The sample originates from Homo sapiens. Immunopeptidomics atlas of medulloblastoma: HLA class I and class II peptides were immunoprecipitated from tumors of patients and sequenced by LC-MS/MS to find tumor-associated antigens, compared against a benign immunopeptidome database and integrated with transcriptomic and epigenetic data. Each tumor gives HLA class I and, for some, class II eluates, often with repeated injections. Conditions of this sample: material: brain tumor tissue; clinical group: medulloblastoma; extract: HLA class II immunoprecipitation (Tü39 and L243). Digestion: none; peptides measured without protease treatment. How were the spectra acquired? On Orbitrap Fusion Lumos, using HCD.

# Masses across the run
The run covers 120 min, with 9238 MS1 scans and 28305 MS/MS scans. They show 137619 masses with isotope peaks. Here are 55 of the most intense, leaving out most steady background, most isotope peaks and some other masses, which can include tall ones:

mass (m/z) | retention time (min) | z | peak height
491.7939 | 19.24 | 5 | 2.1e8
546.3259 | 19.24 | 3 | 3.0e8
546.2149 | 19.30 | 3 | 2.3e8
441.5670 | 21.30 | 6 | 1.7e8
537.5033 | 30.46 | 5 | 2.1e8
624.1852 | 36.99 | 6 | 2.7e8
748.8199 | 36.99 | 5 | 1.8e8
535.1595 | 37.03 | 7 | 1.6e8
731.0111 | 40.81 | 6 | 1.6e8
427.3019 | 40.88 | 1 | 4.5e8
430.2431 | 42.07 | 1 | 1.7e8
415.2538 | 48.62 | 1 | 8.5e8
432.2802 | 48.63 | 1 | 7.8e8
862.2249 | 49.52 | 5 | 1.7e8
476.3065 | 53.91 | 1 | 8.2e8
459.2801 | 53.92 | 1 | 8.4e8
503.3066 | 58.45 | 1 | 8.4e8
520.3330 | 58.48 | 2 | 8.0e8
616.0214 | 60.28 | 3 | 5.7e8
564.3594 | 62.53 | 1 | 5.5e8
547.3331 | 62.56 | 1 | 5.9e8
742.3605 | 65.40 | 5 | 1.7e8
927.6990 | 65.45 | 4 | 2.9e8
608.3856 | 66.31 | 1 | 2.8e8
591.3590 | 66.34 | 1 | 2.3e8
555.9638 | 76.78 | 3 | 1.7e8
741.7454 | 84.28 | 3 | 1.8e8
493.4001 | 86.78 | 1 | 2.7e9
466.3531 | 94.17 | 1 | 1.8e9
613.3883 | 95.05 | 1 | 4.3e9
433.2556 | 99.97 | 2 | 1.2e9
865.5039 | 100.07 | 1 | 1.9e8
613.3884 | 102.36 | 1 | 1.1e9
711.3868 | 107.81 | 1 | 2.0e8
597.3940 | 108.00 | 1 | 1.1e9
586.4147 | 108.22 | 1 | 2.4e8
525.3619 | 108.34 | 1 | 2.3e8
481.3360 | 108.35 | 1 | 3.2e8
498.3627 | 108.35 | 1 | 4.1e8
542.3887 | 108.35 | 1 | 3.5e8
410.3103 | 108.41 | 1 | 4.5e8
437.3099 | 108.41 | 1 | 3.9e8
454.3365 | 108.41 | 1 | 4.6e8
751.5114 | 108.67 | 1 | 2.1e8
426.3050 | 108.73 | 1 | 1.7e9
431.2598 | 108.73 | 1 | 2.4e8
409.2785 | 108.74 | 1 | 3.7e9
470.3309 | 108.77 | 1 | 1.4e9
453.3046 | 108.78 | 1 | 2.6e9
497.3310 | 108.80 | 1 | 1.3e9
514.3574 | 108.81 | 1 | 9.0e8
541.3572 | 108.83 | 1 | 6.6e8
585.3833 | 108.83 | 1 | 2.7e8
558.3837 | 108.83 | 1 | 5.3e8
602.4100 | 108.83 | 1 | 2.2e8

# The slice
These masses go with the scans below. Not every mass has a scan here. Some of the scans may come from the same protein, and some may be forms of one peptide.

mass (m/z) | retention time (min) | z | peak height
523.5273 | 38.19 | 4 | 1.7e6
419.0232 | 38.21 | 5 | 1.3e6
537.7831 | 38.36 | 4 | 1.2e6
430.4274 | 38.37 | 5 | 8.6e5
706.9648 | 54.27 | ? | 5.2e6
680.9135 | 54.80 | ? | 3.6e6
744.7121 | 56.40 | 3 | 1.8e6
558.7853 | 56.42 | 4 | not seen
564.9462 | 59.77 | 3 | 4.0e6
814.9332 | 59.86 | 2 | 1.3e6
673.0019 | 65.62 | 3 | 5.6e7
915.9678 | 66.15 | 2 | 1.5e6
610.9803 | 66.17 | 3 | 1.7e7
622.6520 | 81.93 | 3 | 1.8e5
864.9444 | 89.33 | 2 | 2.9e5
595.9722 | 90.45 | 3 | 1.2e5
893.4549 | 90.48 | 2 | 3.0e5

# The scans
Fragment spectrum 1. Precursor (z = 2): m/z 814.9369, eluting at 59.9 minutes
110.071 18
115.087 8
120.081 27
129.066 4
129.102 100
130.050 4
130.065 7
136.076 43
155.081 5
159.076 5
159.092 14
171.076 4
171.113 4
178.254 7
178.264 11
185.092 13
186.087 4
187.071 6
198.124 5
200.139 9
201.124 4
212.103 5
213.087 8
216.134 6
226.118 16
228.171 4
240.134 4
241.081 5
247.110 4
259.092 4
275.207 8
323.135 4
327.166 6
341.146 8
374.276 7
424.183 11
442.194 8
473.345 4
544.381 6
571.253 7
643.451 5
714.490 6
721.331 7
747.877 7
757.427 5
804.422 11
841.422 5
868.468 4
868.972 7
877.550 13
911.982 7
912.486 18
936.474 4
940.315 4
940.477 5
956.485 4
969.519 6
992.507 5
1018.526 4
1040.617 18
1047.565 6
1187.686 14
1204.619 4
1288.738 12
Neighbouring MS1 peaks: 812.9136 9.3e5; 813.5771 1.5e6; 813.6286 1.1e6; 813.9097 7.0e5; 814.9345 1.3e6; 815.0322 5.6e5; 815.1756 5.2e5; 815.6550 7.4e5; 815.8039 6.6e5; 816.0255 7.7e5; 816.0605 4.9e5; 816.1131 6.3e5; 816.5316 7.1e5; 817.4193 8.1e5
Top hit: DPQTFYYAVAVVKK
Assignment confidence: very strong
Not ruled out: -
Source protein: Serotransferrin (TF, P02787)
Assignments: y2 +KK (275.207), y3 +V (374.276), y4 +V (473.345), y5 +A (544.381), y6 +V (643.451), y7 +A (714.490), y8 +Y (877.550), y9 +Y (1040.617), y10 +F (1187.686), y11 +T (1288.738), y13++ +PQ (757.427), b2 +DP (213.087), b3 +Q (341.146), b4 +T (442.194), y1-H2O (129.102), b3-H2O (323.135), b4-H2O (424.183), b5-H2O (571.253), a2 (185.092), int PQT (327.166), immonium F (120.081), immonium Y (136.076)

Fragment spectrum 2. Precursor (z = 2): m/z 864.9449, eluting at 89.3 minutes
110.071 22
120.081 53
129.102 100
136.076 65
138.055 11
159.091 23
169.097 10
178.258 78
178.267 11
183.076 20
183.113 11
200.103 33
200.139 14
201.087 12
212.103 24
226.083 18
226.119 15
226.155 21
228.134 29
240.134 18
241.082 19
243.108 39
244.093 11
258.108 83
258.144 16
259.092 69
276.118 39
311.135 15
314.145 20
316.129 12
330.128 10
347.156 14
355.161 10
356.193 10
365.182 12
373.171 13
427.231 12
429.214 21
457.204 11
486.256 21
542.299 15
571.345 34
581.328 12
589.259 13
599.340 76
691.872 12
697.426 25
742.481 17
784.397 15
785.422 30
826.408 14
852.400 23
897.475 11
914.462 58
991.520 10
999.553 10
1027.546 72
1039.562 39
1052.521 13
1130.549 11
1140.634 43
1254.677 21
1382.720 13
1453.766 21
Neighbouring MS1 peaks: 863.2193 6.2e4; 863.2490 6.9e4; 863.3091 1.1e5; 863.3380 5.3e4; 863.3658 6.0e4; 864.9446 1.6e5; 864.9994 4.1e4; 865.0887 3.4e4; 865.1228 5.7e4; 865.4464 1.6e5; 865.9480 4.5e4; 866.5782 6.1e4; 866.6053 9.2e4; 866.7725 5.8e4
Top hit: KEDLIWELLNQAQE
Assignment confidence: very strong
Not ruled out: -
Source protein: Serotransferrin (TF, P02787)
Assignments: y2 +QE (276.118), y3 +A (347.156), y5 +NQ (589.259), y9 (1130.549), b2 +KE (258.144), b3 +D (373.171), b4 +L (486.256), b5 +I (599.340), b6 +W (785.422), b7 +E (914.462), b8 +L (1027.546), b9 +L (1140.634), b10 +N (1254.677), b11 +Q (1382.720), b11++ (691.872), b12 +A (1453.766), y2-H2O (258.108), y2-NH3 (259.092), y3-NH3 (330.128), y4-H2O (457.204), b2-H2O (240.134), b3-H2O (355.161), b5-H2O (581.328), a5 (571.345), a8 (999.553), int QA (200.103), int LN-CO (200.139), int LN (228.134), int NQ (243.108), int NQA (314.145), int WE (316.129), int LNQ (356.193), int LNQA (427.231), int IWE (429.214), int LIWE (542.299), immonium W (159.091)

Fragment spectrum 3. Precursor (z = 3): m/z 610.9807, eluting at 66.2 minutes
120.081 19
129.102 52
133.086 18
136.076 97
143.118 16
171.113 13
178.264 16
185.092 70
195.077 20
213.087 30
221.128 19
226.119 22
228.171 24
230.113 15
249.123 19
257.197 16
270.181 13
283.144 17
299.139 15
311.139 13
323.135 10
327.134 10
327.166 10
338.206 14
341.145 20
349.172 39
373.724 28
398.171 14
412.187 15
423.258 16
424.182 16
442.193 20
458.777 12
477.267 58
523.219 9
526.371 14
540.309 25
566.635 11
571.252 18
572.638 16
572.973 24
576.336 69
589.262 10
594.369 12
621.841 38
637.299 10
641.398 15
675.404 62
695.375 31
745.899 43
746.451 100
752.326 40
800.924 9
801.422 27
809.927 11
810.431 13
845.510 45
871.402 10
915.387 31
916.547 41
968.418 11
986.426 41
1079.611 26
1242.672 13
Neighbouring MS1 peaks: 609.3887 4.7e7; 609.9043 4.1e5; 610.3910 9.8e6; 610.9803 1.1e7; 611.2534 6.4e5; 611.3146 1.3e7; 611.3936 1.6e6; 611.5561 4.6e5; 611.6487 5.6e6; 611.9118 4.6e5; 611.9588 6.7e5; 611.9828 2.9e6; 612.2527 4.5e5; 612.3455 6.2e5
Against scan 1, this peptide measures about 202.06 Da heavier. Recurring here: scan 1's b2, b3 and b4. Shifted by that mass: that scan's y2 to 477.267 (y4 here), y3 to 576.336 (y5 here), y4 to 675.404 (y6 here), y6 to 845.510 (y8 here), y7 to 916.547 (y9 here).
Top hit: DPQTFYYAVAVVKKDS
Assignment confidence: very strong
Not ruled out: -
Source protein: Serotransferrin (TF, P02787)
Assignments: y3 +KDS (349.172), y4 +K (477.267), y5 +V (576.336), y6 +V (675.404), y6++ (338.206), y7++ +A (373.724), y8 +V (845.510), y8++ (423.258), y9 +A (916.547), y9++ (458.777), y10 +Y (1079.611), y10++ (540.309), y11 +Y (1242.672), y11++ (621.841), y12++ +F (695.375), y13++ +T (745.899), y14++ +Q (809.927), y15+++ +P (572.638), b2 +DP (213.087), b3 +Q (341.145), b4 +T (442.193), b5 +F (589.262), b6 +Y (752.326), b7 +Y (915.387), b8 +A (986.426), y14-H2O++ (800.924), y14-NH3++ (801.422), b2-H2O (195.077), b3-H2O (323.135), b4-H2O (424.182), b5-H2O (571.252), b8-H2O (968.418), a2 (185.092), int AV-CO (143.118), int AV (171.113), int TF-CO (221.128), int PQ (226.119), int VK (228.171), int QT (230.113), int TF (249.123), int KK (257.197), int VAV (270.181), int FY-CO (283.144), int YY-CO (299.139), int FY (311.139), int YY (327.134), int PQT (327.166), int YYA (398.171), int TFY (412.187), int PQTFY (637.299), immonium F (120.081), immonium Y (136.076), y15+++ M+1 (572.973), y14++ M+1 (810.431)

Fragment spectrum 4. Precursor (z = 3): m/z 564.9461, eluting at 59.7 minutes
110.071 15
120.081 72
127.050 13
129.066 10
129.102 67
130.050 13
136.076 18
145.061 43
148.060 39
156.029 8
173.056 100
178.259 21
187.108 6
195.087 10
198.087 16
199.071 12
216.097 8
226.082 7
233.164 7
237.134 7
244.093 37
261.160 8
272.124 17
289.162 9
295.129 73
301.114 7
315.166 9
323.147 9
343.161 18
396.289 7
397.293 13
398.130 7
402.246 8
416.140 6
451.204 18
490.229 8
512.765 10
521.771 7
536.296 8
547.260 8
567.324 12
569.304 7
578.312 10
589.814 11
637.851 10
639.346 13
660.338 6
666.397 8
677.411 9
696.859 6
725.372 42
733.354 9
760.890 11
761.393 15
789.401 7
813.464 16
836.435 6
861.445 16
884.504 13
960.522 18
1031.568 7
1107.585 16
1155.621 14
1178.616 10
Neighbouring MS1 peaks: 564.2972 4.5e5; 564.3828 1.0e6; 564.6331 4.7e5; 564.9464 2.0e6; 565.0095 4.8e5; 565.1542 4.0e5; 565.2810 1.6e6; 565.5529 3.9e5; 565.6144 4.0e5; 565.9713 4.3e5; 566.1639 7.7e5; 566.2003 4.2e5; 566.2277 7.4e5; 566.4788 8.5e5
Top hit: DGAGDVAFVKHSTIFE
Assignment confidence: very strong
Not ruled out: -
Source protein: Serotransferrin (TF, P02787)
Assignments: y1 +E (148.060), y2 +F (295.129), y6 (733.354), y7 +K (861.445), y8 +V (960.522), y9 +F (1107.585), y10 +A (1178.616), y10++ (589.814), y11++ +V (639.346), y12++ +D (696.859), y13++ +G (725.372), y14++ +A (760.890), y15++ +G (789.401), b2 +DG (173.056), b3 +A (244.093), b4 +G (301.114), b5 +D (416.140), y1-H2O (130.050), b3-H2O (226.082), b5-H2O (398.130), a2 (145.061), a3 (216.097), int GA (129.066), int IF-CO (233.164), int IF (261.160), int GDV (272.124), int AGDV (343.161), immonium H (110.071), immonium F (120.081), y14++ M+1 (761.393)

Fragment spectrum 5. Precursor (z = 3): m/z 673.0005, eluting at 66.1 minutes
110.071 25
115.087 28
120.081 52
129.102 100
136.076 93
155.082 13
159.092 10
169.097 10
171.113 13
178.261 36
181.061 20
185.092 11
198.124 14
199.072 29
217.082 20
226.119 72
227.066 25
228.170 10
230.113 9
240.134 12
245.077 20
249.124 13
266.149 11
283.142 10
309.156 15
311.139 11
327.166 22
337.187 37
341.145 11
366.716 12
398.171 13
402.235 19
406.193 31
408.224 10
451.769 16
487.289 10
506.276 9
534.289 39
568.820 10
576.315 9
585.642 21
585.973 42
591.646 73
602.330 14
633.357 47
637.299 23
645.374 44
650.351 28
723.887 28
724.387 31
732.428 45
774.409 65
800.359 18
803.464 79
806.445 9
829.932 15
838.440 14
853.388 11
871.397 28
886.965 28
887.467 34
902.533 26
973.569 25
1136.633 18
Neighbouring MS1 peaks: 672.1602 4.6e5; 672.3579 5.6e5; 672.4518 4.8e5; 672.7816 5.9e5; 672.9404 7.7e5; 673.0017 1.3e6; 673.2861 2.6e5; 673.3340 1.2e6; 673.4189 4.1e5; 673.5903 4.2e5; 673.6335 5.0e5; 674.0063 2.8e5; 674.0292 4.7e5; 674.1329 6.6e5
Top hit: EDPQTFYYAVAVVKKDSG
Assignment confidence: very strong
Not ruled out: -
Source protein: Serotransferrin (TF, P02787)
Assignments: y4 (406.193), y5 +K (534.289), y6 +V (633.357), y7 +V (732.428), y7++ (366.716), y8 +A (803.464), y8++ (402.235), y9 +V (902.533), y9++ (451.769), y10 +A (973.569), y10++ (487.289), y11 +Y (1136.633), y11++ (568.820), y12++ +Y (650.351), y13++ +F (723.887), y14++ +T (774.409), y15++ +Q (838.440), y16++ +P (886.965), y16+++ (591.646), b2 +ED (245.077), y15-NH3++ (829.932), b2-H2O (227.066), a2 (217.082), int AV (171.113), int PQ-CO (198.124), int PQ (226.119), int VK (228.170), int QT (230.113), int TF (249.124), int FY-CO (283.142), int PQT-H2O (309.156), int FY (311.139), int PQT (327.166), int DPQ (341.145), int YYA (398.171), int PQTFY (637.299), int PQTFYY (800.359), immonium F (120.081), immonium Y (136.076), y13++ M+1 (724.387), y16++ M+1 (887.467)

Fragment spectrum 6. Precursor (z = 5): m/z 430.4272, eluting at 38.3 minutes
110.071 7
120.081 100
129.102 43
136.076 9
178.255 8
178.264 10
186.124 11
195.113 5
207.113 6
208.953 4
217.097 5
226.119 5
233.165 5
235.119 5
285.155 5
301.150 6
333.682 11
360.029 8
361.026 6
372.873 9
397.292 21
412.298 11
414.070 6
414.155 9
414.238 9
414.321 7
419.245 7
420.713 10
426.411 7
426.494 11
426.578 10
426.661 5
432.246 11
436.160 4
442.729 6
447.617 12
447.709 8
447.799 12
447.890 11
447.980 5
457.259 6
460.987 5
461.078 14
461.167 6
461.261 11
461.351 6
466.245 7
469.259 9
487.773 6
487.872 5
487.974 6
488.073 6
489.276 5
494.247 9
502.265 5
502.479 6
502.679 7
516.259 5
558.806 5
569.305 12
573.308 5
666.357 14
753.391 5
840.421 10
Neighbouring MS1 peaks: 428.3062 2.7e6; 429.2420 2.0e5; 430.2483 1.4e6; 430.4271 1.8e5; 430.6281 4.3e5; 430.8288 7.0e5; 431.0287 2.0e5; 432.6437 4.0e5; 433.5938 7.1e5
Top hit: GKDKSKEFQLFSSPHGKDL
Assignment confidence: strong
Not ruled out: -
Source protein: Serotransferrin (TF, P02787)
Assignments: y4 (432.246), y5 +H (569.305), y5++ (285.155), y6 +P (666.357), y6++ (333.682), y7 +S (753.391), y8 +S (840.421), y8++ (420.713), y9++ +F (494.247), b2 +GK (186.124), b3 +D (301.150), y4-H2O (414.238), b9-NH3++ (516.259), immonium H (110.071), immonium F (120.081)

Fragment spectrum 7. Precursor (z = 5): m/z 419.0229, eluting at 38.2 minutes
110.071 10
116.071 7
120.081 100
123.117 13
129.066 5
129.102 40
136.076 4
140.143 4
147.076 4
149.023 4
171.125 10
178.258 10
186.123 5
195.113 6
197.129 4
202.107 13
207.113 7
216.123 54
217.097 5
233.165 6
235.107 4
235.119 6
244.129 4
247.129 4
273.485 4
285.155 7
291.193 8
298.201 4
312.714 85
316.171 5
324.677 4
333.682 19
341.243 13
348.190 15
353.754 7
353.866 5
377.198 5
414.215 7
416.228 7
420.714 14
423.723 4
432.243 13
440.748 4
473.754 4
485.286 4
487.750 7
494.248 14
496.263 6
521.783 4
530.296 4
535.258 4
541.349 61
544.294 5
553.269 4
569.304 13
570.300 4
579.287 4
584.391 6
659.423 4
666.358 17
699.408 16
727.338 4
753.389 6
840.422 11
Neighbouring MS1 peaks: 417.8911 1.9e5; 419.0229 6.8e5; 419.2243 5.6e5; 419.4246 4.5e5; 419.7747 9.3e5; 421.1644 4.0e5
Relative to scan 6, the neutral mass is about 57.02 Da lighter. The peaks in common include that scan's y5, y5++, y6, y6++, y7, y8, y8++ and y9++. Moved by the same mass: scan 6's b3 to 244.129 (b2 here).
Top hit: KDKSKEFQLFSSPHGKDL
Assignment confidence: very strong
Not ruled out: -
Source protein: Serotransferrin (TF, P02787)
Assignments: y2 +DL (247.129), y4 +GK (432.243), y5 +H (569.304), y5++ (285.155), y6 +P (666.358), y6++ (333.682), y7 +S (753.389), y7++ (377.198), y8 +S (840.422), y8++ (420.714), y9++ +F (494.248), b2 +KD (244.129), b8++ (496.263), y6-H2O++ (324.677), b7-NH3++ (423.723), b8-NH3++ (487.750), b9-NH3++ (544.294), int LFS (348.190), immonium H (110.071), immonium F (120.081)

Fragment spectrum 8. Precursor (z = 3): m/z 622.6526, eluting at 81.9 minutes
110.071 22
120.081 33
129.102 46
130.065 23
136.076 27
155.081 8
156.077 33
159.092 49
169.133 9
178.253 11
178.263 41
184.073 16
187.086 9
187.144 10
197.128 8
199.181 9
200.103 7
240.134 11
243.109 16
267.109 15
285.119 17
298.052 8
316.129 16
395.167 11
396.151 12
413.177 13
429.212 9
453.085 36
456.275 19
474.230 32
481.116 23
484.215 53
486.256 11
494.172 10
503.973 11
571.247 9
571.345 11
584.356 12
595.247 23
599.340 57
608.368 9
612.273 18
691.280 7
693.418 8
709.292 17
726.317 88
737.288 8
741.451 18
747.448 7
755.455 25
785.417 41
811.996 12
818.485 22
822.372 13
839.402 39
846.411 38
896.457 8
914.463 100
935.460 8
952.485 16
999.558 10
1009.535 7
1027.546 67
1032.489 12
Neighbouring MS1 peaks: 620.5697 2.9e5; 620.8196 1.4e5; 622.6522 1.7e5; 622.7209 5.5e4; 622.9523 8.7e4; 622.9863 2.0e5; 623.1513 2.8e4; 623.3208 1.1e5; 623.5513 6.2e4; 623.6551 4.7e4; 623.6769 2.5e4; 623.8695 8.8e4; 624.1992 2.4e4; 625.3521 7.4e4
Compared with scan 2, this peptide measures about 137.06 Da heavier. The peaks in common include that scan's b4, b5, b6, b7 and b8. Moved by the same mass: that scan's y2 to 413.177 (y3 here), y3 to 484.215 (y4 here), y5 to 726.317 (y6 here).
Top hit: KEDLIWELLNQAQEH
Assignment confidence: very strong
Not ruled out: -
Source protein: Serotransferrin (TF, P02787)
Assignments: y1 +H (156.077), y2 +E (285.119), y3 +Q (413.177), y4 +A (484.215), y5 +Q (612.273), y6 +N (726.317), y7 +L (839.402), y8 +L (952.485), b4 (486.256), b5 +I (599.340), b6 +W (785.417), b7 +E (914.463), b8 +L (1027.546), y2-H2O (267.109), y3-H2O (395.167), y3-NH3 (396.151), y5-NH3 (595.247), y6-NH3 (709.292), y7-NH3 (822.372), y8-NH3 (935.460), b2-H2O (240.134), b7-H2O (896.457), b8-H2O (1009.535), a5 (571.345), int QA (200.103), int NQ (243.109), int WE (316.129), int IWE (429.212), immonium H (110.071), immonium W (159.092)

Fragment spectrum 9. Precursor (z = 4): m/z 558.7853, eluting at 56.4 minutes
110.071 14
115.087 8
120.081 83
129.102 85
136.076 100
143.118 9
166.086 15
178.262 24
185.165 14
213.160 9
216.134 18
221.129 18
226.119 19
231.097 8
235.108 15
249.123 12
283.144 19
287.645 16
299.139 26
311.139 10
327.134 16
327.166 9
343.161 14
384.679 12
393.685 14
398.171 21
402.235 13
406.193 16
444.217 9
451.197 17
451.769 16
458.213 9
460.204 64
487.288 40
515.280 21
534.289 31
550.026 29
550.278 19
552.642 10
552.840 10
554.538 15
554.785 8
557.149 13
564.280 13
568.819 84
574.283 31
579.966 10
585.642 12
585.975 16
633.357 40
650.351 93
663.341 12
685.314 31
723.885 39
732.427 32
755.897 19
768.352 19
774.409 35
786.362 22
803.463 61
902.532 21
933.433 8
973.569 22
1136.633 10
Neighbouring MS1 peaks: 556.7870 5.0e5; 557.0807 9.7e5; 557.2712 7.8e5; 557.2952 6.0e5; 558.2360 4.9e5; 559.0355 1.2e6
Relative to scan 5, this peptide measures about 215.13 Da heavier. The peaks in common include that scan's y9++, y10, y10++, y11, y11++, y12++, y13++ and y14++. Moved by the same mass: scan 5's b2 to 460.204 (b4 here).
Top hit: SKEDPQTFYYAVAVVKKDSG
Assignment confidence: very strong
Not ruled out: -
Source protein: Serotransferrin (TF, P02787)
Assignments: y4 (406.193), y5 +K (534.289), y6 +V (633.357), y7 +V (732.427), y8 +A (803.463), y8++ (402.235), y9 +V (902.532), y9++ (451.769), y10 +A (973.569), y10++ (487.288), y11 +Y (1136.633), y11++ (568.819), y12++ +Y (650.351), y13++ +F (723.885), y14++ +T (774.409), b2 +SK (216.134), b4 +ED (460.204), b6 +PQ (685.314), b6++ (343.161), b7 +T (786.362), b7++ (393.685), b8 +F (933.433), b3-H2O (327.166), b7-H2O (768.352), b7-H2O++ (384.679), b8-H2O++ (458.213), int TF-CO (221.129), int PQ (226.119), int YA (235.108), int TF (249.123), int FY-CO (283.144), int YY-CO (299.139), int FY (311.139), int YY (327.134), int YYA (398.171), immonium F (120.081), immonium Y (136.076)

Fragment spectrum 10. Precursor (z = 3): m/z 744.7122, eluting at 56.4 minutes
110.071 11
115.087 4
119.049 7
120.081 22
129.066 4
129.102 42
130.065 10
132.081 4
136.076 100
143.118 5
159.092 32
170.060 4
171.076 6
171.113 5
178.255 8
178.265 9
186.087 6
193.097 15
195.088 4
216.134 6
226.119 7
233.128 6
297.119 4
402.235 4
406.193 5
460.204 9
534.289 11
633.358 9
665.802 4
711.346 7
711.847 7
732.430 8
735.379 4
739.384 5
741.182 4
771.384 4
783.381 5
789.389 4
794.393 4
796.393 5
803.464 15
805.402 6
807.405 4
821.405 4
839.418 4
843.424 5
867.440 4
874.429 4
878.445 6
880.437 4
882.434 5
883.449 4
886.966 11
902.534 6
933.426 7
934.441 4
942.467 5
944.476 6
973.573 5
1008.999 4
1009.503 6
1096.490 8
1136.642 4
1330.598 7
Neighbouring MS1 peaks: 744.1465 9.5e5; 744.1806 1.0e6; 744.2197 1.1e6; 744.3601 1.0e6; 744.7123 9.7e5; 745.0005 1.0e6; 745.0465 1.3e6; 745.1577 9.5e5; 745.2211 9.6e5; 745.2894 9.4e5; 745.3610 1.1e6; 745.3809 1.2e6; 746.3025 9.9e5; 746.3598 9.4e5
Same neutral mass as scan 9, at another charge and at about the same time. Shared peaks include scan 9's y5, y6, y7, y8, y8++, y9, y10 and y11.
Top hit: SKEDPQTFYYAVAVVKKDSG
Assignment confidence: very strong
Not ruled out: -
Source protein: Serotransferrin (TF, P02787)
Assignments: y4 (406.193), y5 +K (534.289), y6 +V (633.358), y7 +V (732.430), y8 +A (803.464), y8++ (402.235), y9 +V (902.534), y10 +A (973.573), y11 +Y (1136.642), y16++ (886.966), y17++ +D (944.476), y18++ +E (1008.999), b2 +SK (216.134), b4 +ED (460.204), b8 (933.426), b9 +Y (1096.490), b11 +YA (1330.598), b11++ (665.802), y4-NH3++ (195.088), y16-NH3++ (878.445), int AV-CO (143.118), int AV (171.113), int PQ (226.119), immonium F (120.081), immonium Y (136.076), y18++ M+1 (1009.503)

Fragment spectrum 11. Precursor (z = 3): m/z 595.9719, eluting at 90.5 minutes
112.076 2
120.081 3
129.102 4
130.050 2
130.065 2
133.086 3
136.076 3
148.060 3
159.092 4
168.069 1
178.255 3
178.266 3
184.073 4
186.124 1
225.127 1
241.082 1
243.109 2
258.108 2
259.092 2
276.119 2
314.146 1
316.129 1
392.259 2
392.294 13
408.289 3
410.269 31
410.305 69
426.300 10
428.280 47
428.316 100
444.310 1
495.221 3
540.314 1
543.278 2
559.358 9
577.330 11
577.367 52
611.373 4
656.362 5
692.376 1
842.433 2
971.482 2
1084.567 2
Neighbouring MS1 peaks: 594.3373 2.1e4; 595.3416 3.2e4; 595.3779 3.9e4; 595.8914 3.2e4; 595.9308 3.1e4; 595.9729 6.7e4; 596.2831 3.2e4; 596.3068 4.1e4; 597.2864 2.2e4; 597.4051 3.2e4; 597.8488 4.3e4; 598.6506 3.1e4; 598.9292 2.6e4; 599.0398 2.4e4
Compared with scan 2, the neutral mass is about 57.02 Da heavier. Recurring here: that scan's y2. Shifted by that mass: that scan's b4 to 543.278 (b5 here), b5 to 656.362 (b6 here), b6 to 842.433 (b7 here), b7 to 971.482 (b8 here), b8 to 1084.567 (b9 here).
Top hit: GKEDLIWELLNQAQE
Assignment confidence: strong
Not ruled out: -
Source protein: Serotransferrin (TF, P02787)
Assignments: y1 +E (148.060), y2 +Q (276.119), b2 +GK (186.124), b5 +EDL (543.278), b6 +I (656.362), b7 +W (842.433), b8 +E (971.482), b9 +L (1084.567), y1-H2O (130.050), y2-H2O (258.108), y2-NH3 (259.092), immonium W (159.092)

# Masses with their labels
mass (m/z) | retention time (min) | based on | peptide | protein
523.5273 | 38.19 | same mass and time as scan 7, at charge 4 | KDKSKEFQLFSSPHGKDL | TF
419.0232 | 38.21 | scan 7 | KDKSKEFQLFSSPHGKDL | TF
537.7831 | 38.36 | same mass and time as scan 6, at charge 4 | GKDKSKEFQLFSSPHGKDL | TF
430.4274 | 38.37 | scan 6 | GKDKSKEFQLFSSPHGKDL | TF
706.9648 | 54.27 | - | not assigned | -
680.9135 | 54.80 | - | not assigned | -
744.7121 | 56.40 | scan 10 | SKEDPQTFYYAVAVVKKDSG | TF
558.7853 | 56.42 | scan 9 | SKEDPQTFYYAVAVVKKDSG | TF
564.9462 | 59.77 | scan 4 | DGAGDVAFVKHSTIFE | TF
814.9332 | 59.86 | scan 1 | DPQTFYYAVAVVKK | TF
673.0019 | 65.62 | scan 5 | EDPQTFYYAVAVVKKDSG | TF
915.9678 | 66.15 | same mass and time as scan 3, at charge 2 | DPQTFYYAVAVVKKDS | TF
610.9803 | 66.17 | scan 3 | DPQTFYYAVAVVKKDS | TF
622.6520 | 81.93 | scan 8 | KEDLIWELLNQAQEH | TF
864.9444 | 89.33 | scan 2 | KEDLIWELLNQAQE | TF
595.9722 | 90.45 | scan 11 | GKEDLIWELLNQAQE | TF
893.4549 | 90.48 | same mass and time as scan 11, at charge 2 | GKEDLIWELLNQAQE | TF

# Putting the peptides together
- Scans 1, 2, 3, 4, 5, 6, 7, 8, 9, 10 and 11: 10 peptides of Serotransferrin (TF, P02787). These scans cover residues 106-125, 216-231, 277-292 and 294-312 of its 698 residues.